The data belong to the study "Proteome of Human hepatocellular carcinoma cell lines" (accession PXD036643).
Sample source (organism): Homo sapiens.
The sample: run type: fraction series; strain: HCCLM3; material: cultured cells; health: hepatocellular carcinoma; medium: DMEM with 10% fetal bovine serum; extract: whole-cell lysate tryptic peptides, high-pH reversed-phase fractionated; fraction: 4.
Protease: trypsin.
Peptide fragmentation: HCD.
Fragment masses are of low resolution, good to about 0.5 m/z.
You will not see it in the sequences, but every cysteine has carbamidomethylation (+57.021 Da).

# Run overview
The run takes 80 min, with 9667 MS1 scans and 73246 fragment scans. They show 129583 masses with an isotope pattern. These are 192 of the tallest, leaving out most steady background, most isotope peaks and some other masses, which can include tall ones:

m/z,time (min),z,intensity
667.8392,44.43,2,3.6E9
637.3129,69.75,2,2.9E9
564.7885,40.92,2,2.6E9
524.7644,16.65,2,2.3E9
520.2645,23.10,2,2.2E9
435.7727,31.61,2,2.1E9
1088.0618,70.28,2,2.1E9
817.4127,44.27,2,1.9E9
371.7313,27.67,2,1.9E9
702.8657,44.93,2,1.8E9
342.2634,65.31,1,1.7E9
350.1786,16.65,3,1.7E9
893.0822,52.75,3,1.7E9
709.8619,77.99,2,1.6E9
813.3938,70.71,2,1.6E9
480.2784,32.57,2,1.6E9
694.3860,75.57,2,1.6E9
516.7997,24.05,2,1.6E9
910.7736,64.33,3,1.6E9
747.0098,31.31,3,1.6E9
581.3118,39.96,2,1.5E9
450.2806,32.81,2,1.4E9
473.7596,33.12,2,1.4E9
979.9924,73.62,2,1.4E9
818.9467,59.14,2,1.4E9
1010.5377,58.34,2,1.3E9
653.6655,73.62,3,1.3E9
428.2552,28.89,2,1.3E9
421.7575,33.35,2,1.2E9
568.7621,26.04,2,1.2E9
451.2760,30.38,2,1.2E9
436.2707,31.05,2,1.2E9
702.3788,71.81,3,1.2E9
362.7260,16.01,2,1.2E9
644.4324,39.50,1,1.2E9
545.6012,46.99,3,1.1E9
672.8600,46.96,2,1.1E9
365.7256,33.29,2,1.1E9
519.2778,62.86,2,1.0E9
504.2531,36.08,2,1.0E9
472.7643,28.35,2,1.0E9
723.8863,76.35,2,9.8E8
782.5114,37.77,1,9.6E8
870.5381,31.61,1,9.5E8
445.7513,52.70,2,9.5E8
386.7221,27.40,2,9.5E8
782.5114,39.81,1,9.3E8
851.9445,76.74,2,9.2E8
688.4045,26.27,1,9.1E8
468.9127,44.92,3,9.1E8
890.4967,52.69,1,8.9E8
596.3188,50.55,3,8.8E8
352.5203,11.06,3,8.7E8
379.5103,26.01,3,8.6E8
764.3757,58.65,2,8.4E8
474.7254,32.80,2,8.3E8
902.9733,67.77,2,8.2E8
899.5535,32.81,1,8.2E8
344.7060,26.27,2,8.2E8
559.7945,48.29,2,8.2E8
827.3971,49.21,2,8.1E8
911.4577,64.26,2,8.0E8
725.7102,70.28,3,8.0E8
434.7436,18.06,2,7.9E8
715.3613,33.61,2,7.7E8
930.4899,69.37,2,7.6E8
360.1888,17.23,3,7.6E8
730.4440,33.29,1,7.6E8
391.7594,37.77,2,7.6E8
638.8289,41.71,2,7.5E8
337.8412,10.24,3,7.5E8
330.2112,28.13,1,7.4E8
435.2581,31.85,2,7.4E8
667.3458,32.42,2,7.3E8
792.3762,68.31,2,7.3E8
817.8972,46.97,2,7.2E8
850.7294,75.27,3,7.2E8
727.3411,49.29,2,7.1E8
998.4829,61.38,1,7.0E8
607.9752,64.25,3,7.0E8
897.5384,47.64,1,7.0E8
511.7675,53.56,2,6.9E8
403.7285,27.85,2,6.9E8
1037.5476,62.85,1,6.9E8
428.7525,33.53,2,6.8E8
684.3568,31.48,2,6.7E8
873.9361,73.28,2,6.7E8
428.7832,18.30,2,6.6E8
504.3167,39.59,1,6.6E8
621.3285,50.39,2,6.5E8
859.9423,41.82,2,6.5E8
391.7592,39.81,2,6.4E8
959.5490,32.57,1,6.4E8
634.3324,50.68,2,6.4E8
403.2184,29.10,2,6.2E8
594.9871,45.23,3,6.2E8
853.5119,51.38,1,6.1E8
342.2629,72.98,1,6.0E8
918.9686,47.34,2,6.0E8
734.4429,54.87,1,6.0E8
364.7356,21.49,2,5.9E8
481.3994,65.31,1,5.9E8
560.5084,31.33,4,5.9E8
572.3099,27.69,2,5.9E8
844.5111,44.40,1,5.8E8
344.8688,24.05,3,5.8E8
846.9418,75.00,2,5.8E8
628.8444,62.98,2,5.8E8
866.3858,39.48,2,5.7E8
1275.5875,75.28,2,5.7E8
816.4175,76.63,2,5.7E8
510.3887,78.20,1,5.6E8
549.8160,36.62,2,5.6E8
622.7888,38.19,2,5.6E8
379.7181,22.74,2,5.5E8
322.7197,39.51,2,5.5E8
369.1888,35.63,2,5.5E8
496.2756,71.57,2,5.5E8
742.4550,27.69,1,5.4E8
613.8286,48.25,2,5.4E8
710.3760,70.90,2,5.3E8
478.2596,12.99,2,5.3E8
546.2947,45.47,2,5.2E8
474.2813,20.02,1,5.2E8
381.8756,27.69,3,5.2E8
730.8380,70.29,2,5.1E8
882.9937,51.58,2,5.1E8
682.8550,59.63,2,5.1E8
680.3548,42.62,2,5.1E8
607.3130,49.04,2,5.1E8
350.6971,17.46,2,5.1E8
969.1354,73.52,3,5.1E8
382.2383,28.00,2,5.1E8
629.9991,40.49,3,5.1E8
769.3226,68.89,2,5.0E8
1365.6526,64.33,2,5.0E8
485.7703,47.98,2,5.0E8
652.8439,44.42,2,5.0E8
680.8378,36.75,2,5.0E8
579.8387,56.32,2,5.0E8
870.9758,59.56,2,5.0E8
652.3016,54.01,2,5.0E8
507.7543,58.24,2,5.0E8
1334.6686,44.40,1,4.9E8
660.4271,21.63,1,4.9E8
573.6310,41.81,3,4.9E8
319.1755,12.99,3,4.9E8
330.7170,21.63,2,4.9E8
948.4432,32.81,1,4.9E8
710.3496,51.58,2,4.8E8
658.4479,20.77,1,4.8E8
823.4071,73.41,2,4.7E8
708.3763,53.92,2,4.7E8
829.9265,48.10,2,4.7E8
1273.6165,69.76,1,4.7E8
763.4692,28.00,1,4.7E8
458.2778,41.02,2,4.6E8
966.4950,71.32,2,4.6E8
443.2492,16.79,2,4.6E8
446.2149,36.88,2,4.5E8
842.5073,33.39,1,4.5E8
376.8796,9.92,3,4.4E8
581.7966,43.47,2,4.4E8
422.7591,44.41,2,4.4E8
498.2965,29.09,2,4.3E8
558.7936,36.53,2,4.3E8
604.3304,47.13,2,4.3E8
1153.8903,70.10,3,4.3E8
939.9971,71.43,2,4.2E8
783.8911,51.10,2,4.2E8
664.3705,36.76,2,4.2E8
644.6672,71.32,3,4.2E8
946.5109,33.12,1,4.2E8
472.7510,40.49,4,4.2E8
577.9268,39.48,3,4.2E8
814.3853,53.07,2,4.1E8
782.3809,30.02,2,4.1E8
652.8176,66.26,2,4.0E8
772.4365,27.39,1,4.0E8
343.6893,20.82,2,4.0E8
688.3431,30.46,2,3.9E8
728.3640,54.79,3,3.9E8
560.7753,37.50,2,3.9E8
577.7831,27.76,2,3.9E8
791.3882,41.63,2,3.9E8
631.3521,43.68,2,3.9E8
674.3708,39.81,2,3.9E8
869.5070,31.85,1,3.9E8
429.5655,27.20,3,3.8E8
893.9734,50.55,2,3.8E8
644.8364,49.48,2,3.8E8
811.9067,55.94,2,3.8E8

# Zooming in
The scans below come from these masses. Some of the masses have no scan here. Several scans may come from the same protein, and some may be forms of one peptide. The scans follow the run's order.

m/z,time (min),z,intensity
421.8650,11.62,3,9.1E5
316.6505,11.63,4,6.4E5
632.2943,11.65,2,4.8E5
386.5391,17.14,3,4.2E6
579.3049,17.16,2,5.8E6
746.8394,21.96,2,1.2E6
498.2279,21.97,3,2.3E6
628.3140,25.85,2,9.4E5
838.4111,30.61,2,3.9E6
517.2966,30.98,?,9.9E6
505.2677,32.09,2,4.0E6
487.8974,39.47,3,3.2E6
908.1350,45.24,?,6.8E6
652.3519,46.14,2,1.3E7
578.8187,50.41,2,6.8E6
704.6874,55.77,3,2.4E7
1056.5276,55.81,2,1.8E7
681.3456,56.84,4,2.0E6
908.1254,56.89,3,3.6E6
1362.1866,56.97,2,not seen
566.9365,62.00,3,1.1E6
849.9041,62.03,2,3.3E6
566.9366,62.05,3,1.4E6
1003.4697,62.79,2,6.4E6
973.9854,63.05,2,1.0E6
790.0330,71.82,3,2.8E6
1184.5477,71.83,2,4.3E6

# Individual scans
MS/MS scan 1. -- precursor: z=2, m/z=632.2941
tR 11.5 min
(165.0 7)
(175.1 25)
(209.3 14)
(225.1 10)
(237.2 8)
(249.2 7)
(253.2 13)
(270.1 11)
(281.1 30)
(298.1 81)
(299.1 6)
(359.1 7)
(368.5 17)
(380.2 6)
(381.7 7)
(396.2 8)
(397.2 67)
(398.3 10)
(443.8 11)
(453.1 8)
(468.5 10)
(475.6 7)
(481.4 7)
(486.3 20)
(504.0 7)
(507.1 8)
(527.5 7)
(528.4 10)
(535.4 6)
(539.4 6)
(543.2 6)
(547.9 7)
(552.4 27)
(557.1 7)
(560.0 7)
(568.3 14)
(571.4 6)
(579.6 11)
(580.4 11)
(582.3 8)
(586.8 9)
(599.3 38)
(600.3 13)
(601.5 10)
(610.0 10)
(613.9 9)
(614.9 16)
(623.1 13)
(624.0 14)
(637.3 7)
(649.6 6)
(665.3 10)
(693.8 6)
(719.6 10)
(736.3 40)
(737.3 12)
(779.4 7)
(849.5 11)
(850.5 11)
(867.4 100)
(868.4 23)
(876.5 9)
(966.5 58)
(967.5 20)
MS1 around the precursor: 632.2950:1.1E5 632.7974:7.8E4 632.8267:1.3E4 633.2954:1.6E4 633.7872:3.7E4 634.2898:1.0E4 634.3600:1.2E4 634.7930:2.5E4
Candidates:
#1 CHVMHLSSHR | 0.99
Protein: tRNA (34-2'-O)-methyltransferase regulator WDR6 (WDR6, Q9NNW5)
Peak labels:
(165.0 7) = n/a
(175.1 25) = y1
(209.3 14) = n/a
(225.1 10) = n/a
(237.2 8) = n/a
(249.2 7) = n/a
(253.2 13) = n/a
(270.1 11) = a2
(281.1 30) = n/a
(298.1 81) = b2
(299.1 6) = n/a
(359.1 7) = n/a
(368.5 17) = n/a
(380.2 6) = b3-NH3
(381.7 7) = n/a
(396.2 8) = n/a
(397.2 67) = b3
(398.3 10) = b3+i
(443.8 11) = n/a
(453.1 8) = n/a
(468.5 10) = n/a
(475.6 7) = n/a
(481.4 7) = n/a
(486.3 20) = y4
(504.0 7) = n/a
(507.1 8) = n/a
(527.5 7) = n/a
(528.4 10) = n/a
(535.4 6) = n/a
(539.4 6) = n/a
(543.2 6) = n/a
(547.9 7) = n/a
(552.4 27) = y9^2
(557.1 7) = n/a
(560.0 7) = n/a
(568.3 14) = n/a
(571.4 6) = n/a
(579.6 11) = n/a
(580.4 11) = n/a
(582.3 8) = y5-NH3
(586.8 9) = n/a
(599.3 38) = y5
(600.3 13) = y5+i
(601.5 10) = n/a
(610.0 10) = n/a
(613.9 9) = n/a
(614.9 16) = n/a
(623.1 13) = n/a
(624.0 14) = n/a
(637.3 7) = a5
(649.6 6) = n/a
(665.3 10) = b5
(693.8 6) = n/a
(719.6 10) = n/a
(736.3 40) = y6
(737.3 12) = y6+i
(779.4 7) = n/a
(849.5 11) = n/a
(850.5 11) = n/a
(867.4 100) = y7
(868.4 23) = y7+i
(876.5 9) = n/a
(966.5 58) = y8
(967.5 20) = y8+i

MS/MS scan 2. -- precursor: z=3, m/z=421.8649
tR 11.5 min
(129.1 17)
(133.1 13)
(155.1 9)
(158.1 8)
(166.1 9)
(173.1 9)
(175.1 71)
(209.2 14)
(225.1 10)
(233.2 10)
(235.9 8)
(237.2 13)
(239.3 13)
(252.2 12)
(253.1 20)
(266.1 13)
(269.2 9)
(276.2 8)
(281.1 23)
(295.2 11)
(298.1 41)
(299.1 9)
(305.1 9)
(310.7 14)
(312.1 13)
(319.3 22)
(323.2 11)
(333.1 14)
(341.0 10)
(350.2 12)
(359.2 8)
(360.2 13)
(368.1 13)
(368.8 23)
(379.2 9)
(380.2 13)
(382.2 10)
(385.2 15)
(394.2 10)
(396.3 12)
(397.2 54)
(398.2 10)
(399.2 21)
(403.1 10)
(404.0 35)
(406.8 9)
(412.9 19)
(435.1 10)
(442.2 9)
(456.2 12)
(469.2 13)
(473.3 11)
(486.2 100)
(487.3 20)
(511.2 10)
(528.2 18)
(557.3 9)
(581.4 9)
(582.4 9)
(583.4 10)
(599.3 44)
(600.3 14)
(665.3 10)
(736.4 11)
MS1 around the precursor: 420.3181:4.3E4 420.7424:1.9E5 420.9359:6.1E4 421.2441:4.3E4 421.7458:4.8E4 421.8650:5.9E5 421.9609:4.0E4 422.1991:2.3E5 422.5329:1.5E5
The same neutral mass as scan 1, in a different charge state and at about the same time. Recurring here: scan 1's b2, b3, b5, y1, y4, y5 and y6.
Candidates:
#1 CHVMHLSSHR | 0.99
Protein: tRNA (34-2'-O)-methyltransferase regulator WDR6 (WDR6, Q9NNW5)
Peak labels:
(129.1 17) = n/a
(133.1 13) = n/a
(155.1 9) = n/a
(158.1 8) = y1-NH3
(166.1 9) = n/a
(173.1 9) = n/a
(175.1 71) = y1
(209.2 14) = n/a
(225.1 10) = n/a
(233.2 10) = n/a
(235.9 8) = n/a
(237.2 13) = n/a
(239.3 13) = n/a
(252.2 12) = n/a
(253.1 20) = n/a
(266.1 13) = n/a
(269.2 9) = n/a
(276.2 8) = n/a
(281.1 23) = n/a
(295.2 11) = n/a
(298.1 41) = b2
(299.1 9) = n/a
(305.1 9) = n/a
(310.7 14) = n/a
(312.1 13) = y2
(319.3 22) = n/a
(323.2 11) = n/a
(333.1 14) = b5^2
(341.0 10) = n/a
(350.2 12) = n/a
(359.2 8) = n/a
(360.2 13) = n/a
(368.1 13) = n/a
(368.8 23) = y6^2 or y9^3
(379.2 9) = b3-H2O
(380.2 13) = n/a
(382.2 10) = n/a
(385.2 15) = n/a
(394.2 10) = n/a
(396.3 12) = n/a
(397.2 54) = b3
(398.2 10) = b3+i
(399.2 21) = y3
(403.1 10) = n/a
(404.0 35) = n/a
(406.8 9) = n/a
(412.9 19) = n/a
(435.1 10) = n/a
(442.2 9) = n/a
(456.2 12) = n/a
(469.2 13) = y4-NH3
(473.3 11) = n/a
(486.2 100) = y4
(487.3 20) = y4+i
(511.2 10) = n/a
(528.2 18) = b4
(557.3 9) = n/a
(581.4 9) = n/a
(582.4 9) = n/a
(583.4 10) = n/a
(599.3 44) = y5
(600.3 14) = y5+i
(665.3 10) = b5
(736.4 11) = y6

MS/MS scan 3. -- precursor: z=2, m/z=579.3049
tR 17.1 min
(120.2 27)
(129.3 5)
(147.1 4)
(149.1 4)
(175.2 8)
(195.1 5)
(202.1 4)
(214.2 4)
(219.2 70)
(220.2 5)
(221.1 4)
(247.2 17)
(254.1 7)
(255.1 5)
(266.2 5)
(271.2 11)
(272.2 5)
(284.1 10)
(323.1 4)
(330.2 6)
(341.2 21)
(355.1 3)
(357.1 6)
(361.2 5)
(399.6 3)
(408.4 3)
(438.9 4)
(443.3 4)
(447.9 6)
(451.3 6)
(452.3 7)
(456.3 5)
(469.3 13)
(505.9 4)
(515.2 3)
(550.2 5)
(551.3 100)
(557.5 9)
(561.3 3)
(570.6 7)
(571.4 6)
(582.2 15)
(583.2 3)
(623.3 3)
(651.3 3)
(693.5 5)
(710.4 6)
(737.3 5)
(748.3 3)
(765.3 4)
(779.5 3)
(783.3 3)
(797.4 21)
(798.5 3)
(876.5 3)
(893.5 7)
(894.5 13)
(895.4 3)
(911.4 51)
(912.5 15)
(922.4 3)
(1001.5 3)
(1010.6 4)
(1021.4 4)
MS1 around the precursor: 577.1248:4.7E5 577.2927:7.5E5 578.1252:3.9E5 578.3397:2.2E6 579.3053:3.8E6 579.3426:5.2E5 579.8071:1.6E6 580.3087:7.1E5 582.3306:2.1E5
Candidates:
#1 FVNSQIQGHK | 0.99
Protein: Sorting nexin-8 (SNX8, Q9Y5X2)
Peak labels:
(120.2 27) = n/a
(129.3 5) = n/a
(147.1 4) = y1
(149.1 4) = n/a
(175.2 8) = n/a
(195.1 5) = n/a
(202.1 4) = n/a
(214.2 4) = n/a
(219.2 70) = a2
(220.2 5) = n/a
(221.1 4) = n/a
(247.2 17) = b2
(254.1 7) = n/a
(255.1 5) = n/a
(266.2 5) = y2-H2O
(271.2 11) = n/a
(272.2 5) = n/a
(284.1 10) = y2
(323.1 4) = y3-H2O
(330.2 6) = n/a
(341.2 21) = y3
(355.1 3) = n/a
(357.1 6) = n/a
(361.2 5) = b3
(399.6 3) = n/a
(408.4 3) = n/a
(438.9 4) = n/a
(443.3 4) = n/a
(447.9 6) = n/a
(451.3 6) = y4-H2O
(452.3 7) = n/a
(456.3 5) = y8^2
(469.3 13) = y4
(505.9 4) = n/a
(515.2 3) = n/a
(550.2 5) = n/a
(551.3 100) = n/a
(557.5 9) = n/a
(561.3 3) = n/a
(570.6 7) = n/a
(571.4 6) = n/a
(582.2 15) = y5
(583.2 3) = y5+i
(623.3 3) = n/a
(651.3 3) = n/a
(693.5 5) = n/a
(710.4 6) = y6
(737.3 5) = n/a
(748.3 3) = n/a
(765.3 4) = n/a
(779.5 3) = n/a
(783.3 3) = n/a
(797.4 21) = y7
(798.5 3) = y7+i
(876.5 3) = n/a
(893.5 7) = y8-H2O
(894.5 13) = n/a
(895.4 3) = n/a
(911.4 51) = y8
(912.5 15) = y8+i
(922.4 3) = n/a
(1001.5 3) = n/a
(1010.6 4) = y9
(1021.4 4) = n/a

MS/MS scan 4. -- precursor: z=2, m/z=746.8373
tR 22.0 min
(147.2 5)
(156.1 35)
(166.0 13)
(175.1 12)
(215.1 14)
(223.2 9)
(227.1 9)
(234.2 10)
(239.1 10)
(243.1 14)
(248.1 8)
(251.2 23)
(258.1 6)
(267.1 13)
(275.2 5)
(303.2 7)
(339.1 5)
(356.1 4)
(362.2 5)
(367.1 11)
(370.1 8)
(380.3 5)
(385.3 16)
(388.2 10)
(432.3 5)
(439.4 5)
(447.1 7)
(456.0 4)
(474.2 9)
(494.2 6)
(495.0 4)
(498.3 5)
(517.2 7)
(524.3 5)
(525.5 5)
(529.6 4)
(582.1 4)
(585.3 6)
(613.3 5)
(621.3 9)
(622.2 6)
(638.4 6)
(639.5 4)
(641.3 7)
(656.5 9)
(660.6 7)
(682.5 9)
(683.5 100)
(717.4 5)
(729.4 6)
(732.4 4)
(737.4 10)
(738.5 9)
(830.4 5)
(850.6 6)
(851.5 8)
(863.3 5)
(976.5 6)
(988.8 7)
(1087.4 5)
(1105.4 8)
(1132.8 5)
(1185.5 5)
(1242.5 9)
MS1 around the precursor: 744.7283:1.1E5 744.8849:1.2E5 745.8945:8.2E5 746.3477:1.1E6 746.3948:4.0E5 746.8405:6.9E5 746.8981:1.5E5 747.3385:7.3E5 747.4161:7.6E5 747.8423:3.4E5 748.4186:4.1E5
Candidates:
#1 IHHELNQFCSAH | 0.99
Protein: Erlin-1 (ERLIN1, O75477)
Peak labels:
(147.2 5) = n/a
(156.1 35) = y1
(166.0 13) = n/a
(175.1 12) = n/a
(215.1 14) = n/a
(223.2 9) = a2
(227.1 9) = y2
(234.2 10) = n/a
(239.1 10) = n/a
(243.1 14) = n/a
(248.1 8) = n/a
(251.2 23) = b2
(258.1 6) = n/a
(267.1 13) = n/a
(275.2 5) = n/a
(303.2 7) = n/a
(339.1 5) = n/a
(356.1 4) = n/a
(362.2 5) = n/a
(367.1 11) = n/a
(370.1 8) = b3-H2O
(380.3 5) = n/a
(385.3 16) = n/a
(388.2 10) = b3
(432.3 5) = y7^2
(439.4 5) = n/a
(447.1 7) = n/a
(456.0 4) = n/a
(474.2 9) = y4
(494.2 6) = n/a
(495.0 4) = n/a
(498.3 5) = n/a
(517.2 7) = b4
(524.3 5) = n/a
(525.5 5) = n/a
(529.6 4) = n/a
(582.1 4) = n/a
(585.3 6) = n/a
(613.3 5) = n/a
(621.3 9) = y5
(622.2 6) = n/a
(638.4 6) = n/a
(639.5 4) = n/a
(641.3 7) = n/a
(656.5 9) = n/a
(660.6 7) = n/a
(682.5 9) = n/a
(683.5 100) = n/a
(717.4 5) = n/a
(729.4 6) = n/a
(732.4 4) = n/a
(737.4 10) = n/a
(738.5 9) = n/a
(830.4 5) = n/a
(850.6 6) = n/a
(851.5 8) = n/a
(863.3 5) = y7
(976.5 6) = y8
(988.8 7) = n/a
(1087.4 5) = y9-H2O
(1105.4 8) = y9
(1132.8 5) = n/a
(1185.5 5) = n/a
(1242.5 9) = y10

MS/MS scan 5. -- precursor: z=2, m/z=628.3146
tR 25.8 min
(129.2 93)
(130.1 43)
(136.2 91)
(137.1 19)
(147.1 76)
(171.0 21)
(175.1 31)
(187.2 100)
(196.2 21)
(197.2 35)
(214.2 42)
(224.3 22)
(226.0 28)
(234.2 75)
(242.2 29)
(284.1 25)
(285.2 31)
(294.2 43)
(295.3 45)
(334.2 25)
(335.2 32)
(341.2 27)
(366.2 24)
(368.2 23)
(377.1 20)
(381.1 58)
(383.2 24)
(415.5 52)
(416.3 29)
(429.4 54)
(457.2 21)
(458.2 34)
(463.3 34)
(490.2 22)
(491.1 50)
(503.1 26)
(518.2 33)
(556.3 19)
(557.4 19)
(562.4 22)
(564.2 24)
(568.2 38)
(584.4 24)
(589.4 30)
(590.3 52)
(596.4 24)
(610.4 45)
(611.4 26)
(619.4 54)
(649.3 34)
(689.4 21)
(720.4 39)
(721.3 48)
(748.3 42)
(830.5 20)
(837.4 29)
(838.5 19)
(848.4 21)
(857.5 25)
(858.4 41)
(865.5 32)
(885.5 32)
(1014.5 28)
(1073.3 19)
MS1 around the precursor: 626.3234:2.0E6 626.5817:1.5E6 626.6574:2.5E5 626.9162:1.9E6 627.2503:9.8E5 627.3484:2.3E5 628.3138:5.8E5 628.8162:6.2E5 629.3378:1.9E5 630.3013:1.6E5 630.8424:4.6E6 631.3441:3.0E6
Candidates:
#1 QLEHVMHFSK | 0.99
Protein: Transcription intermediary factor 1-alpha (TRIM24, O15164)
Peak labels:
(129.2 93) = y1-H2O
(130.1 43) = n/a
(136.2 91) = n/a
(137.1 19) = n/a
(147.1 76) = y1
(171.0 21) = n/a
(175.1 31) = n/a
(187.2 100) = n/a
(196.2 21) = n/a
(197.2 35) = n/a
(214.2 42) = a2
(224.3 22) = n/a
(226.0 28) = n/a
(234.2 75) = y2
(242.2 29) = b2
(284.1 25) = n/a
(285.2 31) = n/a
(294.2 43) = n/a
(295.3 45) = n/a
(334.2 25) = n/a
(335.2 32) = n/a
(341.2 27) = n/a
(366.2 24) = n/a
(368.2 23) = n/a
(377.1 20) = n/a
(381.1 58) = y3
(383.2 24) = n/a
(415.5 52) = n/a
(416.3 29) = n/a
(429.4 54) = n/a
(457.2 21) = n/a
(458.2 34) = n/a
(463.3 34) = n/a
(490.2 22) = b4-H2O
(491.1 50) = b4-NH3
(503.1 26) = n/a
(518.2 33) = y4
(556.3 19) = n/a
(557.4 19) = n/a
(562.4 22) = n/a
(564.2 24) = y9^2
(568.2 38) = n/a
(584.4 24) = n/a
(589.4 30) = b5-H2O
(590.3 52) = n/a
(596.4 24) = n/a
(610.4 45) = n/a
(611.4 26) = n/a
(619.4 54) = prec-H2O^2
(649.3 34) = y5
(689.4 21) = n/a
(720.4 39) = n/a
(721.3 48) = n/a
(748.3 42) = y6
(830.5 20) = n/a
(837.4 29) = n/a
(838.5 19) = n/a
(848.4 21) = n/a
(857.5 25) = b7-H2O
(858.4 41) = n/a
(865.5 32) = n/a
(885.5 32) = y7
(1014.5 28) = y8
(1073.3 19) = n/a

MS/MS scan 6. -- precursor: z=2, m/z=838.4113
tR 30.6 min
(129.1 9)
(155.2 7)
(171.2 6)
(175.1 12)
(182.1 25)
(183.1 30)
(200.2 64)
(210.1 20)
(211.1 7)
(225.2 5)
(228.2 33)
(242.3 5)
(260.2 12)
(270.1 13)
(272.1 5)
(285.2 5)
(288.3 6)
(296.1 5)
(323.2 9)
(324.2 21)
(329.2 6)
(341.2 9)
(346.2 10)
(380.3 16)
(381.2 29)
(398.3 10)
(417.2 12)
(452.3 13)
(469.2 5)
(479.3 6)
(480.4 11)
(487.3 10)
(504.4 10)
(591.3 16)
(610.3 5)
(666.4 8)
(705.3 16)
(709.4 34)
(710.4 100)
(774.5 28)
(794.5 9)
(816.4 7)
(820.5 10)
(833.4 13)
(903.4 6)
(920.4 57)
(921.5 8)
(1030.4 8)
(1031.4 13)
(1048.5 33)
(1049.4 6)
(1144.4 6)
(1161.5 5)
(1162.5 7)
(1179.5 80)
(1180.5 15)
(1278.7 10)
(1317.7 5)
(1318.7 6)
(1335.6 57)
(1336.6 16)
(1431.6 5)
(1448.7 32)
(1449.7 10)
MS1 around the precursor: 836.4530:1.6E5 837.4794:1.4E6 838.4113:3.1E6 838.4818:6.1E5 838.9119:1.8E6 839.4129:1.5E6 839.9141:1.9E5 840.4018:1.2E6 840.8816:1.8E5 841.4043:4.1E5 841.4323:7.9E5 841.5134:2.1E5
Candidates:
#1 QVIGVMQSQNSSAGNR | 0.99
Protein: Cleavage and polyadenylation specificity factor subunit 4 (CPSF4, O95639)
Peak labels:
(129.1 9) = n/a
(155.2 7) = n/a
(171.2 6) = n/a
(175.1 12) = y1
(182.1 25) = n/a
(183.1 30) = n/a
(200.2 64) = a2
(210.1 20) = b2-H2O
(211.1 7) = n/a
(225.2 5) = n/a
(228.2 33) = b2
(242.3 5) = n/a
(260.2 12) = n/a
(270.1 13) = n/a
(272.1 5) = y2-NH3
(285.2 5) = n/a
(288.3 6) = n/a
(296.1 5) = n/a
(323.2 9) = b3-H2O
(324.2 21) = b3-NH3
(329.2 6) = y3-NH3
(341.2 9) = b3
(346.2 10) = y3
(380.3 16) = b4-H2O
(381.2 29) = b4-NH3
(398.3 10) = b4
(417.2 12) = y4
(452.3 13) = n/a
(469.2 5) = a5
(479.3 6) = b5-H2O
(480.4 11) = b5-NH3
(487.3 10) = n/a
(504.4 10) = y5
(591.3 16) = y6
(610.3 5) = b6-H2O
(666.4 8) = n/a
(705.3 16) = y7
(709.4 34) = n/a
(710.4 100) = n/a
(774.5 28) = y15^2
(794.5 9) = n/a
(816.4 7) = y8-NH3
(820.5 10) = n/a
(833.4 13) = y8
(903.4 6) = y9-NH3
(920.4 57) = y9
(921.5 8) = y9+i
(1030.4 8) = y10-H2O
(1031.4 13) = y10-NH3
(1048.5 33) = y10
(1049.4 6) = y10+i
(1144.4 6) = n/a
(1161.5 5) = y11-H2O
(1162.5 7) = y11-NH3
(1179.5 80) = y11
(1180.5 15) = y11+i
(1278.7 10) = y12
(1317.7 5) = y13-H2O
(1318.7 6) = y13-NH3
(1335.6 57) = y13
(1336.6 16) = y13+i
(1431.6 5) = n/a
(1448.7 32) = y14
(1449.7 10) = y14+i

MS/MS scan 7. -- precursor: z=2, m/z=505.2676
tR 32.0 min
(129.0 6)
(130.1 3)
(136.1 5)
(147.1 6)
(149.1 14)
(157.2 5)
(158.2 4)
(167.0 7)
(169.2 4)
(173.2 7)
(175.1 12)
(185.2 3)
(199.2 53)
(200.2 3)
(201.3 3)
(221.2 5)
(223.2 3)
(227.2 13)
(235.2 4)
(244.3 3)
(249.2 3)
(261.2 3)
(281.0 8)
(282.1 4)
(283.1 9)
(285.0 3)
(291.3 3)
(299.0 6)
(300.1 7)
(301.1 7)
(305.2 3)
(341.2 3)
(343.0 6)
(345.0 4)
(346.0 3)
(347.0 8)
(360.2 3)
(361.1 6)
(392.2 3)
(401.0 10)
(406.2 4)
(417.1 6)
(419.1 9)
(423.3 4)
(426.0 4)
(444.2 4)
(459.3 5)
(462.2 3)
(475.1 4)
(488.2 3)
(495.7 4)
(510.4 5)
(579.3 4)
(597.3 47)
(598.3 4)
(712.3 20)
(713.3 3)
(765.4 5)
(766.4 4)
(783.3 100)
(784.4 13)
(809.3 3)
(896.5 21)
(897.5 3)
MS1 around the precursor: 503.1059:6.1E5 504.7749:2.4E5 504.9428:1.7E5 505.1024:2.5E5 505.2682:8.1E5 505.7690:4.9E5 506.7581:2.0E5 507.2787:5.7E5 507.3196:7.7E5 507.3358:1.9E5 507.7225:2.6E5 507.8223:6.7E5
Candidates:
#1 IIADSSTFR | 0.99
Protein: Eukaryotic translation initiation factor 4 gamma 3 (EIF4G3, O43432)
Peak labels:
(129.0 6) = n/a
(130.1 3) = n/a
(136.1 5) = n/a
(147.1 6) = n/a
(149.1 14) = n/a
(157.2 5) = y1-H2O
(158.2 4) = n/a
(167.0 7) = n/a
(169.2 4) = n/a
(173.2 7) = n/a
(175.1 12) = y1
(185.2 3) = n/a
(199.2 53) = a2
(200.2 3) = n/a
(201.3 3) = n/a
(221.2 5) = n/a
(223.2 3) = n/a
(227.2 13) = b2
(235.2 4) = n/a
(244.3 3) = n/a
(249.2 3) = n/a
(261.2 3) = n/a
(281.0 8) = n/a
(282.1 4) = n/a
(283.1 9) = n/a
(285.0 3) = n/a
(291.3 3) = n/a
(299.0 6) = n/a
(300.1 7) = n/a
(301.1 7) = n/a
(305.2 3) = y2-NH3
(341.2 3) = n/a
(343.0 6) = n/a
(345.0 4) = n/a
(346.0 3) = n/a
(347.0 8) = n/a
(360.2 3) = n/a
(361.1 6) = n/a
(392.2 3) = n/a
(401.0 10) = n/a
(406.2 4) = y3-NH3
(417.1 6) = n/a
(419.1 9) = n/a
(423.3 4) = y3
(426.0 4) = n/a
(444.2 4) = n/a
(459.3 5) = n/a
(462.2 3) = n/a
(475.1 4) = n/a
(488.2 3) = n/a
(495.7 4) = n/a
(510.4 5) = n/a
(579.3 4) = y5-H2O
(597.3 47) = y5
(598.3 4) = y5+i
(712.3 20) = y6
(713.3 3) = y6+i
(765.4 5) = y7-H2O
(766.4 4) = n/a
(783.3 100) = y7
(784.4 13) = y7+i
(809.3 3) = n/a
(896.5 21) = y8
(897.5 3) = y8+i

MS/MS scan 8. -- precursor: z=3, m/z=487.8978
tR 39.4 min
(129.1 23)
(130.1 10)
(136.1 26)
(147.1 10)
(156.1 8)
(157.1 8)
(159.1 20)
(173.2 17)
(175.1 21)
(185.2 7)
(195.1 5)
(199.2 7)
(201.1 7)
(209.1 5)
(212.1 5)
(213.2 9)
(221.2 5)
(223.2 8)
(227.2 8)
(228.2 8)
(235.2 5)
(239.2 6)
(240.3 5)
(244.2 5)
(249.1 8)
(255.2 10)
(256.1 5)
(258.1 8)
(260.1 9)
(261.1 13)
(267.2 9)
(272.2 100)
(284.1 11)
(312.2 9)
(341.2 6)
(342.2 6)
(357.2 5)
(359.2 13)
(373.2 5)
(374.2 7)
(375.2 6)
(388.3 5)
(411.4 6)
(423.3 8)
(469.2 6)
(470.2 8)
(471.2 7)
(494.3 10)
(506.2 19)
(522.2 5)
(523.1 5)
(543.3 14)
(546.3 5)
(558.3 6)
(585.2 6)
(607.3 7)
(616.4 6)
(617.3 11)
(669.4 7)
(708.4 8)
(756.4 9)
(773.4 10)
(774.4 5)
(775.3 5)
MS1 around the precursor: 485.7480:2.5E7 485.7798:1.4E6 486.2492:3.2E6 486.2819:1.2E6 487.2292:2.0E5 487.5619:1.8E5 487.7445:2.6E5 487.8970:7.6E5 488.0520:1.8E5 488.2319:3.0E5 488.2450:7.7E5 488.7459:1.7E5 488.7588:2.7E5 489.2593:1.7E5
Candidates:
#1 MKPGEYSYFSPR | 0.99
Protein: Condensin complex subunit 2 (NCAPH, Q15003)
Peak labels:
(129.1 23) = n/a
(130.1 10) = n/a
(136.1 26) = immonium Y
(147.1 10) = n/a
(156.1 8) = n/a
(157.1 8) = y1-H2O
(159.1 20) = n/a
(173.2 17) = n/a
(175.1 21) = y1
(185.2 7) = n/a
(195.1 5) = n/a
(199.2 7) = n/a
(201.1 7) = n/a
(209.1 5) = n/a
(212.1 5) = n/a
(213.2 9) = n/a
(221.2 5) = n/a
(223.2 8) = n/a
(227.2 8) = n/a
(228.2 8) = n/a
(235.2 5) = n/a
(239.2 6) = n/a
(240.3 5) = n/a
(244.2 5) = n/a
(249.1 8) = n/a
(255.2 10) = y2-NH3
(256.1 5) = n/a
(258.1 8) = n/a
(260.1 9) = b2
(261.1 13) = n/a
(267.2 9) = n/a
(272.2 100) = y2
(284.1 11) = n/a
(312.2 9) = n/a
(341.2 6) = y3-H2O
(342.2 6) = n/a
(357.2 5) = b3
(359.2 13) = y3
(373.2 5) = n/a
(374.2 7) = n/a
(375.2 6) = n/a
(388.3 5) = n/a
(411.4 6) = n/a
(423.3 8) = n/a
(469.2 6) = n/a
(470.2 8) = b8-NH3^2 or b8-H2O^2
(471.2 7) = n/a
(494.3 10) = n/a
(506.2 19) = y4
(522.2 5) = n/a
(523.1 5) = n/a
(543.3 14) = b5
(546.3 5) = n/a
(558.3 6) = n/a
(585.2 6) = n/a
(607.3 7) = n/a
(616.4 6) = n/a
(617.3 11) = n/a
(669.4 7) = y5
(708.4 8) = n/a
(756.4 9) = y6
(773.4 10) = n/a
(774.4 5) = n/a
(775.3 5) = n/a

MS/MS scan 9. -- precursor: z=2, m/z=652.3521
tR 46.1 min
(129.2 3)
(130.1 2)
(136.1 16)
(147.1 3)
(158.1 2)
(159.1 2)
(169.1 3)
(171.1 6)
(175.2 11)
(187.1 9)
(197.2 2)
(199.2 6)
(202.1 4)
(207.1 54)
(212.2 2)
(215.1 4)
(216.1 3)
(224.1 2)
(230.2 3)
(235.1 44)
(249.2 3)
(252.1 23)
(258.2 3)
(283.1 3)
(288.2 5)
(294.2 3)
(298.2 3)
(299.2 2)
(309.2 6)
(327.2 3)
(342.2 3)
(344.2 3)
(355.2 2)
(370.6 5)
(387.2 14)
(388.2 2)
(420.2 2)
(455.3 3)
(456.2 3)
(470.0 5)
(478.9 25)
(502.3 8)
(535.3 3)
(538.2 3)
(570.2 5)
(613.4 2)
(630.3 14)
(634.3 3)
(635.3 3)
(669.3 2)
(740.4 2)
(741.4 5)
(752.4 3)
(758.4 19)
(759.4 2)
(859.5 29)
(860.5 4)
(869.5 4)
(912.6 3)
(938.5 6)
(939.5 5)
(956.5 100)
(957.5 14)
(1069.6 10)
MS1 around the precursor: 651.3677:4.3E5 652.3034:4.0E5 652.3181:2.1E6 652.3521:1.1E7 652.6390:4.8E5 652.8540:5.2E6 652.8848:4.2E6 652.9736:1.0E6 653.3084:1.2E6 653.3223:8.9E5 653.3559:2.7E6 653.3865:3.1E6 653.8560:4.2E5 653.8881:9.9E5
Candidates:
#1 AYLPTQQDVLR | 0.99
Protein: Guanine nucleotide-binding protein G(q) subunit alpha (GNAQ, P50148)
Peak labels:
(129.2 3) = n/a
(130.1 2) = n/a
(136.1 16) = immonium Y
(147.1 3) = n/a
(158.1 2) = y1-NH3
(159.1 2) = n/a
(169.1 3) = n/a
(171.1 6) = n/a
(175.2 11) = y1
(187.1 9) = n/a
(197.2 2) = n/a
(199.2 6) = n/a
(202.1 4) = n/a
(207.1 54) = a2
(212.2 2) = n/a
(215.1 4) = n/a
(216.1 3) = n/a
(224.1 2) = n/a
(230.2 3) = n/a
(235.1 44) = b2
(249.2 3) = n/a
(252.1 23) = n/a
(258.2 3) = n/a
(283.1 3) = n/a
(288.2 5) = y2
(294.2 3) = n/a
(298.2 3) = n/a
(299.2 2) = n/a
(309.2 6) = n/a
(327.2 3) = n/a
(342.2 3) = n/a
(344.2 3) = n/a
(355.2 2) = n/a
(370.6 5) = n/a
(387.2 14) = y3
(388.2 2) = y3+i
(420.2 2) = n/a
(455.3 3) = n/a
(456.2 3) = n/a
(470.0 5) = n/a
(478.9 25) = y8^2
(502.3 8) = y4
(535.3 3) = y9^2
(538.2 3) = n/a
(570.2 5) = n/a
(613.4 2) = y5-NH3
(630.3 14) = y5
(634.3 3) = n/a
(635.3 3) = n/a
(669.3 2) = n/a
(740.4 2) = y6-H2O
(741.4 5) = y6-NH3
(752.4 3) = n/a
(758.4 19) = y6
(759.4 2) = y6+i
(859.5 29) = y7
(860.5 4) = y7+i
(869.5 4) = n/a
(912.6 3) = n/a
(938.5 6) = y8-H2O
(939.5 5) = n/a
(956.5 100) = y8
(957.5 14) = y8+i
(1069.6 10) = y9

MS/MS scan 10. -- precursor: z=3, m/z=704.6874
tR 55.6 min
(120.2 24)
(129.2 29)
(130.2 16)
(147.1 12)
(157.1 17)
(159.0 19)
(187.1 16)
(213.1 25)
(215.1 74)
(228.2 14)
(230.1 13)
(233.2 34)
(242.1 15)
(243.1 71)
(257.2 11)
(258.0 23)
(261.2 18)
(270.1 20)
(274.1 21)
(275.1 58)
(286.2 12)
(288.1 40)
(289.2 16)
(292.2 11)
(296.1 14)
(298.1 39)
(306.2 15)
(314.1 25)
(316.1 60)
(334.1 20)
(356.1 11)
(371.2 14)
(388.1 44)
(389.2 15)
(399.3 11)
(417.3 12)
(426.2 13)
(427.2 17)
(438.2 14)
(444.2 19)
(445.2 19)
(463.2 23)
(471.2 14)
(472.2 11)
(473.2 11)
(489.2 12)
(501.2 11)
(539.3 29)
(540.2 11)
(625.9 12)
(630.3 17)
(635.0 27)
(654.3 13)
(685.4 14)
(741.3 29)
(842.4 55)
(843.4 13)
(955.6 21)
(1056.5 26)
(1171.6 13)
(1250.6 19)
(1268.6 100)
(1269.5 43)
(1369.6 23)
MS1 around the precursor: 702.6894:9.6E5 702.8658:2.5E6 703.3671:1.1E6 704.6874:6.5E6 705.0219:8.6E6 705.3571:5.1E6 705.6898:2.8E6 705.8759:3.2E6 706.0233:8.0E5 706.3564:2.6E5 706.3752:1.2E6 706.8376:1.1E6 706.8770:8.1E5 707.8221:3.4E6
Candidates:
#1 LEICNLTPDTLTSDTYKK | 0.99
Protein: Calpain-2 catalytic subunit (CAPN2, P17655)
Peak labels:
(120.2 24) = n/a
(129.2 29) = n/a
(130.2 16) = n/a
(147.1 12) = y1
(157.1 17) = n/a
(159.0 19) = n/a
(187.1 16) = n/a
(213.1 25) = n/a
(215.1 74) = a2
(228.2 14) = n/a
(230.1 13) = n/a
(233.2 34) = n/a
(242.1 15) = n/a
(243.1 71) = b2
(257.2 11) = y2-H2O
(258.0 23) = n/a
(261.2 18) = n/a
(270.1 20) = y4^2
(274.1 21) = n/a
(275.1 58) = y2
(286.2 12) = n/a
(288.1 40) = n/a
(289.2 16) = n/a
(292.2 11) = n/a
(296.1 14) = n/a
(298.1 39) = n/a
(306.2 15) = n/a
(314.1 25) = n/a
(316.1 60) = n/a
(334.1 20) = n/a
(356.1 11) = b3
(371.2 14) = y6^2
(388.1 44) = n/a
(389.2 15) = n/a
(399.3 11) = n/a
(417.3 12) = n/a
(426.2 13) = n/a
(427.2 17) = n/a
(438.2 14) = y3
(444.2 19) = n/a
(445.2 19) = n/a
(463.2 23) = n/a
(471.2 14) = n/a
(472.2 11) = n/a
(473.2 11) = n/a
(489.2 12) = n/a
(501.2 11) = n/a
(539.3 29) = y4
(540.2 11) = y4+i
(625.9 12) = y11-H2O^2
(630.3 17) = b5
(635.0 27) = y11^2
(654.3 13) = y5
(685.4 14) = y12^2
(741.3 29) = y6
(842.4 55) = y7
(843.4 13) = y7+i
(955.6 21) = y8
(1056.5 26) = y9 or b9
(1171.6 13) = y10
(1250.6 19) = y11-H2O
(1268.6 100) = y11
(1269.5 43) = y11+i
(1369.6 23) = y12

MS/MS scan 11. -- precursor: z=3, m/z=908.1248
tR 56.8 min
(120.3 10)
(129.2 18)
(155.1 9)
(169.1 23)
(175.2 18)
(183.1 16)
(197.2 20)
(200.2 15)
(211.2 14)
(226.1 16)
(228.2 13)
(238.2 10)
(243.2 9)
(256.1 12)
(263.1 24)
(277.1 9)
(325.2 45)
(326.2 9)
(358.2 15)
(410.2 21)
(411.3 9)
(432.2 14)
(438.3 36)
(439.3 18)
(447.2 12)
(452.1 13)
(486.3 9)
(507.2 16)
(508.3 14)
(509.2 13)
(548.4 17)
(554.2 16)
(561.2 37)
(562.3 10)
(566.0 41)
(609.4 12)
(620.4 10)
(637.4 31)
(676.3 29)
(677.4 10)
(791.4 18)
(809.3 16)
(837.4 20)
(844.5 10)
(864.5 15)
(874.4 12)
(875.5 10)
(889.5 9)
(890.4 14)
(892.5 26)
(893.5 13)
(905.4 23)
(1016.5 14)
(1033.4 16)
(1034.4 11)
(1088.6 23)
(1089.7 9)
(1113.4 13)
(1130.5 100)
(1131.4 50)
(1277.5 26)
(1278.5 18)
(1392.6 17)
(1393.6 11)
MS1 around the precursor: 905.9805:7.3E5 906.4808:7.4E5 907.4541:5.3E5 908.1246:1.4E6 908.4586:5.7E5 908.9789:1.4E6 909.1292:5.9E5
Candidates:
#1 KAPLNIPGTPVLEDFPQNDDEKER | 0.99
Protein: Condensin complex subunit 2 (NCAPH, Q15003)
Peak labels:
(120.3 10) = n/a
(129.2 18) = n/a
(155.1 9) = n/a
(169.1 23) = n/a
(175.2 18) = y1
(183.1 16) = b2-NH3
(197.2 20) = n/a
(200.2 15) = b2
(211.2 14) = n/a
(226.1 16) = n/a
(228.2 13) = n/a
(238.2 10) = n/a
(243.2 9) = n/a
(256.1 12) = n/a
(263.1 24) = n/a
(277.1 9) = n/a
(325.2 45) = n/a
(326.2 9) = n/a
(358.2 15) = n/a
(410.2 21) = b4
(411.3 9) = n/a
(432.2 14) = y3
(438.3 36) = n/a
(439.3 18) = n/a
(447.2 12) = b9^2
(452.1 13) = n/a
(486.3 9) = n/a
(507.2 16) = b5-NH3
(508.3 14) = n/a
(509.2 13) = n/a
(548.4 17) = n/a
(554.2 16) = n/a
(561.2 37) = y4
(562.3 10) = y4+i
(566.0 41) = y9^2
(609.4 12) = a6
(620.4 10) = n/a
(637.4 31) = b6
(676.3 29) = y5
(677.4 10) = y5+i
(791.4 18) = y6
(809.3 16) = n/a
(837.4 20) = n/a
(844.5 10) = n/a
(864.5 15) = a9
(874.4 12) = b9-H2O
(875.5 10) = n/a
(889.5 9) = n/a
(890.4 14) = n/a
(892.5 26) = b9
(893.5 13) = b9+i
(905.4 23) = y7
(1016.5 14) = n/a
(1033.4 16) = y8
(1034.4 11) = y8+i
(1088.6 23) = b11
(1089.7 9) = b11+i
(1113.4 13) = y9-NH3
(1130.5 100) = y9
(1131.4 50) = y9+i
(1277.5 26) = y10
(1278.5 18) = y10+i
(1392.6 17) = y11
(1393.6 11) = y11+i

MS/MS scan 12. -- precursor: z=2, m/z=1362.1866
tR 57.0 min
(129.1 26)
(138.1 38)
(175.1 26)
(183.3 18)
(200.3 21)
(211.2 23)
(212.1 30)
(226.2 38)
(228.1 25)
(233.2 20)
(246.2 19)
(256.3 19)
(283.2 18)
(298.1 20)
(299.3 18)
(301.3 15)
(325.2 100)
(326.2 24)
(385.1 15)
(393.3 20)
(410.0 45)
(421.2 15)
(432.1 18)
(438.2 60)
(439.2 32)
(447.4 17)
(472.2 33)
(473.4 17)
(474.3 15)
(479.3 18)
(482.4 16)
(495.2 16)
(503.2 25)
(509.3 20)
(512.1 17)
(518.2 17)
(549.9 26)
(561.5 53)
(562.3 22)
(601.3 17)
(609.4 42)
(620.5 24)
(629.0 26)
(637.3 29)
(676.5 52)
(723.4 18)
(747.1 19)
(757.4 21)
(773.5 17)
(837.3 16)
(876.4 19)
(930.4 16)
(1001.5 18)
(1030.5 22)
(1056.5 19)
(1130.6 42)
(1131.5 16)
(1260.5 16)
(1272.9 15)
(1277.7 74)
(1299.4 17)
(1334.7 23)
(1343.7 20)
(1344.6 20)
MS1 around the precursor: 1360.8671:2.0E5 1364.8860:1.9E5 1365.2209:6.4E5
Candidates:
#1 KAPLNIPGTPVLEDFPQNDDEKER at M+1 | 0.90
Protein: Condensin complex subunit 2 (NCAPH, Q15003)
Peak labels:
(129.1 26) = n/a
(138.1 38) = n/a
(175.1 26) = y1
(183.3 18) = b2-NH3
(200.3 21) = b2
(211.2 23) = n/a
(212.1 30) = n/a
(226.2 38) = n/a
(228.1 25) = n/a
(233.2 20) = n/a
(246.2 19) = n/a
(256.3 19) = n/a
(283.2 18) = n/a
(298.1 20) = n/a
(299.3 18) = n/a
(301.3 15) = n/a
(325.2 100) = n/a
(326.2 24) = n/a
(385.1 15) = n/a
(393.3 20) = b4-NH3
(410.0 45) = b4
(421.2 15) = n/a
(432.1 18) = y3
(438.2 60) = n/a
(439.2 32) = n/a
(447.4 17) = n/a
(472.2 33) = n/a
(473.4 17) = n/a
(474.3 15) = n/a
(479.3 18) = n/a
(482.4 16) = n/a
(495.2 16) = n/a
(503.2 25) = n/a
(509.3 20) = n/a
(512.1 17) = n/a
(518.2 17) = n/a
(549.9 26) = n/a
(561.5 53) = y4
(562.3 22) = y4+i
(601.3 17) = n/a
(609.4 42) = a6
(620.5 24) = b6-NH3
(629.0 26) = n/a
(637.3 29) = b6
(676.5 52) = y5
(723.4 18) = n/a
(747.1 19) = n/a
(757.4 21) = n/a
(773.5 17) = b8-H2O or y6-H2O
(837.3 16) = n/a
(876.4 19) = n/a
(930.4 16) = n/a
(1001.5 18) = n/a
(1030.5 22) = n/a
(1056.5 19) = n/a
(1130.6 42) = y9
(1131.5 16) = y9+i
(1260.5 16) = n/a
(1272.9 15) = n/a
(1277.7 74) = y10
(1299.4 17) = n/a
(1334.7 23) = n/a
(1343.7 20) = n/a
(1344.6 20) = n/a

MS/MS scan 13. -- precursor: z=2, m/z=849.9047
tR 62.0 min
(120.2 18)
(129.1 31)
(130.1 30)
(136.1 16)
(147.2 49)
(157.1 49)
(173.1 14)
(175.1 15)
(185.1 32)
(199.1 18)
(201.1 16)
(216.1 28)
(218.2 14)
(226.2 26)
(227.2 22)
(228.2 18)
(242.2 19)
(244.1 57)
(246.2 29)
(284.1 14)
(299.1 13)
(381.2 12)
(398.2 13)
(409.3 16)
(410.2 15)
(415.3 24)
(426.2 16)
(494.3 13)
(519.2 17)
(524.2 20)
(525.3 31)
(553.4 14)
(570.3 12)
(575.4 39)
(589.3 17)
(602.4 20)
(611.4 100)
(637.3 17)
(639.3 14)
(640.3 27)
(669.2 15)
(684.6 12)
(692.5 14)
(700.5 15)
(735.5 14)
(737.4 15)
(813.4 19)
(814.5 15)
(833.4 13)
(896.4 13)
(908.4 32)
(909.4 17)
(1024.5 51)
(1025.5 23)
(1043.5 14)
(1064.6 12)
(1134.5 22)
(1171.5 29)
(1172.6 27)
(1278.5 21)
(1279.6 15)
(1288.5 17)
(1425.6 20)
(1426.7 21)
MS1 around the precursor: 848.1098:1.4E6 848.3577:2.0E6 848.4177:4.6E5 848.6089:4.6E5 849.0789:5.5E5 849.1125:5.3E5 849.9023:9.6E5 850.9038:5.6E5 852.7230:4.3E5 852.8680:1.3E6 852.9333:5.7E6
Candidates:
#1 NEGNIFPNPEATFVK + a sodium ion in place of a proton (+21.982 Da) (site open) | 0.90
Protein: FACT complex subunit SPT16 (SUPT16H, Q9Y5B9)
Peak labels:
(120.2 18) = immonium F
(129.1 31) = y1-H2O
(130.1 30) = n/a
(136.1 16) = n/a
(147.2 49) = y1
(157.1 49) = n/a
(173.1 14) = n/a
(175.1 15) = n/a
(185.1 32) = n/a
(199.1 18) = n/a
(201.1 16) = n/a
(216.1 28) = a2
(218.2 14) = n/a
(226.2 26) = b2-H2O
(227.2 22) = n/a
(228.2 18) = n/a
(242.2 19) = n/a
(244.1 57) = b2
(246.2 29) = y2
(284.1 14) = b3-NH3
(299.1 13) = n/a
(381.2 12) = n/a
(398.2 13) = b4-NH3 or y7-H2O^2
(409.3 16) = n/a
(410.2 15) = n/a
(415.3 24) = b4
(426.2 16) = n/a
(494.3 13) = y4
(519.2 17) = n/a
(524.2 20) = n/a
(525.3 31) = n/a
(553.4 14) = n/a
(570.3 12) = n/a
(575.4 39) = n/a
(589.3 17) = n/a
(602.4 20) = n/a
(611.4 100) = n/a
(637.3 17) = n/a
(639.3 14) = n/a
(640.3 27) = n/a
(669.2 15) = n/a
(684.6 12) = n/a
(692.5 14) = n/a
(700.5 15) = n/a
(735.5 14) = n/a
(737.4 15) = n/a
(813.4 19) = y7
(814.5 15) = n/a
(833.4 13) = n/a
(896.4 13) = n/a
(908.4 32) = n/a
(909.4 17) = n/a
(1024.5 51) = y9
(1025.5 23) = y9+i
(1043.5 14) = n/a
(1064.6 12) = n/a
(1134.5 22) = b10
(1171.5 29) = y10
(1172.6 27) = y10+i
(1278.5 21) = a12
(1279.6 15) = n/a
(1288.5 17) = b12-H2O
(1425.6 20) = n/a
(1426.7 21) = n/a

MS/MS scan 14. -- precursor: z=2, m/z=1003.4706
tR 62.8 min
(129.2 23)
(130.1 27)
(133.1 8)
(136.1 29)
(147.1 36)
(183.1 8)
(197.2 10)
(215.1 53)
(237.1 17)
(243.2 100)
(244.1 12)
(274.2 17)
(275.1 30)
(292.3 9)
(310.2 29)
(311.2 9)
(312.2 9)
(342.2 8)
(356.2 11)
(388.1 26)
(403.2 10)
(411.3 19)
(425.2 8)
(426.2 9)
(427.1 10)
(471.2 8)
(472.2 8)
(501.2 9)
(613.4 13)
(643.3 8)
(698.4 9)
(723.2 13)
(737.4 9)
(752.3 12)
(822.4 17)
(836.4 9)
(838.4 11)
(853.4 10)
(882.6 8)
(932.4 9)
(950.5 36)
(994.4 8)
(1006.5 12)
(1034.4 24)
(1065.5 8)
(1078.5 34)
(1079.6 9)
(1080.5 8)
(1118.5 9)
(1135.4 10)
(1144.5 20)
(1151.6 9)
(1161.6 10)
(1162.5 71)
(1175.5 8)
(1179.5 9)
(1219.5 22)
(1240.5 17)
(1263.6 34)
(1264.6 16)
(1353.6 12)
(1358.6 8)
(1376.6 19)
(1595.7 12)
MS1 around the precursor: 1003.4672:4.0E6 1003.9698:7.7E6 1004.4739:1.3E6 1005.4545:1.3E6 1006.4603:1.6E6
Compared with scan 10, this peptide measures about 106.11 Da lighter. Recurring here: scan 10's b2, b3 and y1. Shifted by that mass: that scan's y10 to 1065.5 (y9 here), y11 to 1162.5 (y10 here), y12 to 1263.6 (y11 here).
Candidates:
#1 LEICNLTPDTLTSDTYK + a sodium ion in place of a proton (+21.982 Da) (site open) | 0.90
Protein: Calpain-2 catalytic subunit (CAPN2, P17655)
Peak labels:
(129.2 23) = y1-H2O
(130.1 27) = y1-NH3
(133.1 8) = n/a
(136.1 29) = immonium Y
(147.1 36) = y1
(183.1 8) = n/a
(197.2 10) = n/a
(215.1 53) = a2
(237.1 17) = n/a
(243.2 100) = b2
(244.1 12) = n/a
(274.2 17) = n/a
(275.1 30) = n/a
(292.3 9) = n/a
(310.2 29) = y2
(311.2 9) = n/a
(312.2 9) = n/a
(342.2 8) = n/a
(356.2 11) = b3
(388.1 26) = n/a
(403.2 10) = n/a
(411.3 19) = y3
(425.2 8) = n/a
(426.2 9) = n/a
(427.1 10) = n/a
(471.2 8) = n/a
(472.2 8) = n/a
(501.2 9) = n/a
(613.4 13) = y5 or b5-NH3
(643.3 8) = n/a
(698.4 9) = n/a
(723.2 13) = n/a
(737.4 9) = n/a
(752.3 12) = n/a
(822.4 17) = n/a
(836.4 9) = n/a
(838.4 11) = n/a
(853.4 10) = n/a
(882.6 8) = y15^2
(932.4 9) = n/a
(950.5 36) = n/a
(994.4 8) = prec-H2O^2
(1006.5 12) = n/a
(1034.4 24) = n/a
(1065.5 8) = y9
(1078.5 34) = b9
(1079.6 9) = b9+i
(1080.5 8) = n/a
(1118.5 9) = n/a
(1135.4 10) = n/a
(1144.5 20) = y10-H2O
(1151.6 9) = a10
(1161.6 10) = b10-H2O
(1162.5 71) = y10
(1175.5 8) = n/a
(1179.5 9) = b10
(1219.5 22) = n/a
(1240.5 17) = n/a
(1263.6 34) = y11
(1264.6 16) = y11+i
(1353.6 12) = n/a
(1358.6 8) = y12-H2O
(1376.6 19) = y12
(1595.7 12) = b14

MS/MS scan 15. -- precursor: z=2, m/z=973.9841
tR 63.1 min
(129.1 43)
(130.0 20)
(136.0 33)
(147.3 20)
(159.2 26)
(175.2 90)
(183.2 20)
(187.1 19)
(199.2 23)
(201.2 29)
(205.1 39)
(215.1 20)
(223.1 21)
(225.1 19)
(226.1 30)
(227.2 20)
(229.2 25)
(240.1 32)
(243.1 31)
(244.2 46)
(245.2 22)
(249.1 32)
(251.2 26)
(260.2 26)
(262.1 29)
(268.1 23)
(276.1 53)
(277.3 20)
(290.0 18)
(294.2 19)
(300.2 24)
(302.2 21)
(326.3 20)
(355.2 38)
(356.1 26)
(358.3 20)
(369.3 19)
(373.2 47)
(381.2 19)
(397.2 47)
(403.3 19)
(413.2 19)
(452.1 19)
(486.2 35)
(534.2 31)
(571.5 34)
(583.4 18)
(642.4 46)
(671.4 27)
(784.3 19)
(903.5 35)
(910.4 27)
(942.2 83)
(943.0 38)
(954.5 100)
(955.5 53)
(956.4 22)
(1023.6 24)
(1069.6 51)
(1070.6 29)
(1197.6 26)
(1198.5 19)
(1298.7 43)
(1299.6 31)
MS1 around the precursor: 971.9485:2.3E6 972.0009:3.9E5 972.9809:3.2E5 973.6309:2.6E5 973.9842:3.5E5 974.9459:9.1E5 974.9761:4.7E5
Candidates:
#1 DKELYTQN[+0.9840]GILHMLDR | 0.95
Protein: RNA polymerase II subunit A C-terminal domain phosphatase SSU72 (SSU72, Q9NP77)
Peak labels:
(129.1 43) = n/a
(130.0 20) = n/a
(136.0 33) = immonium Y
(147.3 20) = n/a
(159.2 26) = n/a
(175.2 90) = y1
(183.2 20) = n/a
(187.1 19) = n/a
(199.2 23) = n/a
(201.2 29) = n/a
(205.1 39) = n/a
(215.1 20) = n/a
(223.1 21) = n/a
(225.1 19) = n/a
(226.1 30) = b2-H2O
(227.2 20) = n/a
(229.2 25) = n/a
(240.1 32) = n/a
(243.1 31) = n/a
(244.2 46) = b2
(245.2 22) = n/a
(249.1 32) = n/a
(251.2 26) = n/a
(260.2 26) = n/a
(262.1 29) = n/a
(268.1 23) = n/a
(276.1 53) = n/a
(277.3 20) = n/a
(290.0 18) = y2
(294.2 19) = n/a
(300.2 24) = n/a
(302.2 21) = n/a
(326.3 20) = n/a
(355.2 38) = b3-H2O
(356.1 26) = n/a
(358.3 20) = n/a
(369.3 19) = n/a
(373.2 47) = b3
(381.2 19) = n/a
(397.2 47) = n/a
(403.3 19) = y3
(413.2 19) = n/a
(452.1 19) = n/a
(486.2 35) = b4
(534.2 31) = y4
(571.5 34) = n/a
(583.4 18) = n/a
(642.4 46) = n/a
(671.4 27) = y5
(784.3 19) = y6
(903.5 35) = n/a
(910.4 27) = n/a
(942.2 83) = n/a
(943.0 38) = n/a
(954.5 100) = y8
(955.5 53) = y8+i
(956.4 22) = n/a
(1023.6 24) = n/a
(1069.6 51) = y9
(1070.6 29) = y9+i
(1197.6 26) = y10
(1198.5 19) = y10+i
(1298.7 43) = y11
(1299.6 31) = y11+i

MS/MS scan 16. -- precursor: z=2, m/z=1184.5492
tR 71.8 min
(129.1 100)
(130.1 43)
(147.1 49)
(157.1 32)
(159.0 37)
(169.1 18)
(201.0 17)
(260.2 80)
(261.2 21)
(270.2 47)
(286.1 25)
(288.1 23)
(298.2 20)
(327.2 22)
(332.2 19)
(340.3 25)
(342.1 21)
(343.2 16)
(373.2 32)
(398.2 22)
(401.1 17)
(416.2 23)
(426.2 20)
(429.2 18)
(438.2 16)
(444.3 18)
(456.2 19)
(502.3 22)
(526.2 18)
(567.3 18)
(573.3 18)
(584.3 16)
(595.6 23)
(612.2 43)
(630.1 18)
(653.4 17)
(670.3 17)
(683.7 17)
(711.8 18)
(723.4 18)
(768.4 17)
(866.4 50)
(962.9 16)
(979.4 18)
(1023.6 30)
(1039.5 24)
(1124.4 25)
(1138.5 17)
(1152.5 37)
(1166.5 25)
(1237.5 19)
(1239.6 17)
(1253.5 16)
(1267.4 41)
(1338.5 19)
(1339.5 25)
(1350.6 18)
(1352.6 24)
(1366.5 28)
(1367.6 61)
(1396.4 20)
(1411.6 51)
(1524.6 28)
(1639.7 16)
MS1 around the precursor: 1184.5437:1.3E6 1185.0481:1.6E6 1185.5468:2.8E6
Candidates:
#1 GVEGTWVDICNNPAMEAEILK plus a sodium ion in place of a proton (+21.982 Da), site not determined | 0.90
Protein: Long-chain-fatty-acid--CoA ligase 4 (ACSL4, O60488)
Peak labels:
(129.1 100) = a2
(130.1 43) = n/a
(147.1 49) = y1
(157.1 32) = b2
(159.0 37) = immonium W
(169.1 18) = n/a
(201.0 17) = n/a
(260.2 80) = y2
(261.2 21) = n/a
(270.2 47) = n/a
(286.1 25) = b3
(288.1 23) = n/a
(298.2 20) = n/a
(327.2 22) = n/a
(332.2 19) = n/a
(340.3 25) = n/a
(342.1 21) = n/a
(343.2 16) = b4
(373.2 32) = y3
(398.2 22) = n/a
(401.1 17) = n/a
(416.2 23) = a5
(426.2 20) = b5-H2O
(429.2 18) = n/a
(438.2 16) = n/a
(444.3 18) = b5
(456.2 19) = n/a
(502.3 22) = y4
(526.2 18) = n/a
(567.3 18) = n/a
(573.3 18) = y5
(584.3 16) = n/a
(595.6 23) = n/a
(612.2 43) = b6-H2O
(630.1 18) = b6
(653.4 17) = n/a
(670.3 17) = n/a
(683.7 17) = n/a
(711.8 18) = n/a
(723.4 18) = n/a
(768.4 17) = n/a
(866.4 50) = n/a
(962.9 16) = y16^2
(979.4 18) = n/a
(1023.6 30) = y9
(1039.5 24) = n/a
(1124.4 25) = n/a
(1138.5 17) = n/a
(1152.5 37) = n/a
(1166.5 25) = n/a
(1237.5 19) = n/a
(1239.6 17) = n/a
(1253.5 16) = n/a
(1267.4 41) = n/a
(1338.5 19) = n/a
(1339.5 25) = n/a
(1350.6 18) = n/a
(1352.6 24) = n/a
(1366.5 28) = n/a
(1367.6 61) = n/a
(1396.4 20) = n/a
(1411.6 51) = y12
(1524.6 28) = y13
(1639.7 16) = y14

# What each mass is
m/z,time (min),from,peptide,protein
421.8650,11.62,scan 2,CHVMHLSSHR,WDR6
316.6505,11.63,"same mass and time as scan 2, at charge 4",CHVMHLSSHR,WDR6
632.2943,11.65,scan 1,CHVMHLSSHR,WDR6
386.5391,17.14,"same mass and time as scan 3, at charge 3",FVNSQIQGHK,SNX8
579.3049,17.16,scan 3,FVNSQIQGHK,SNX8
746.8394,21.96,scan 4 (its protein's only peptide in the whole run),IHHELNQFCSAH,ERLIN1 (rests on one peptide)
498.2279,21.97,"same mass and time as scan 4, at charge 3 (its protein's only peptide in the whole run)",IHHELNQFCSAH,ERLIN1 (rests on one peptide)
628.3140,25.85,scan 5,QLEHVMHFSK,TRIM24
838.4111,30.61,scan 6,QVIGVMQSQNSSAGNR,CPSF4
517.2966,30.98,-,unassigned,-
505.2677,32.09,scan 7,IIADSSTFR,EIF4G3
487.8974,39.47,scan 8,MKPGEYSYFSPR,NCAPH
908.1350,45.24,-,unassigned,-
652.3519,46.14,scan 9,AYLPTQQDVLR,GNAQ
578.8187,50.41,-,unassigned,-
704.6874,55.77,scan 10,LEICNLTPDTLTSDTYKK,CAPN2
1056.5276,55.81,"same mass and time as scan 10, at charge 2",LEICNLTPDTLTSDTYKK,CAPN2
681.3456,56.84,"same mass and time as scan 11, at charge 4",KAPLNIPGTPVLEDFPQNDDEKER,NCAPH
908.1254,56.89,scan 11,KAPLNIPGTPVLEDFPQNDDEKER,NCAPH
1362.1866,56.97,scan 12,KAPLNIPGTPVLEDFPQNDDEKER at M+1,NCAPH
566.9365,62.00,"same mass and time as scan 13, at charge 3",NEGNIFPNPEATFVK with a sodium ion in place of a proton (+21.982 Da) (unlocalised),SUPT16H
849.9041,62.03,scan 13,"NEGNIFPNPEATFVK, carrying a sodium ion in place of a proton (+21.982 Da) at an undetermined site",SUPT16H
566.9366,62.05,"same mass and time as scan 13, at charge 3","NEGNIFPNPEATFVK and a sodium ion in place of a proton (+21.982 Da), position not fixed by the fragments",SUPT16H
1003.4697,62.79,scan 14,LEICNLTPDTLTSDTYK with a sodium ion in place of a proton (+21.982 Da) (unlocalised),CAPN2
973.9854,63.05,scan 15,DKELYTQN[+0.9840]GILHMLDR,SSU72
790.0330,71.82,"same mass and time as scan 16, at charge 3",GVEGTWVDICNNPAMEAEILK with a sodium ion in place of a proton (+21.982 Da) (unlocalised),ACSL4
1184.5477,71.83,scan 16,GVEGTWVDICNNPAMEAEILK with a sodium ion in place of a proton (+21.982 Da) (unlocalised),ACSL4

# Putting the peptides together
- Scans 8, 11 and 12: 2 peptides of Condensin complex subunit 2 (NCAPH, Q15003). These scans cover residues 41-64 and 423-434 of its 741 residues.
- Scans 10 and 14: 2 peptides of Calpain-2 catalytic subunit (CAPN2, P17655). These scans cover residues 338-355 of its 700 residues.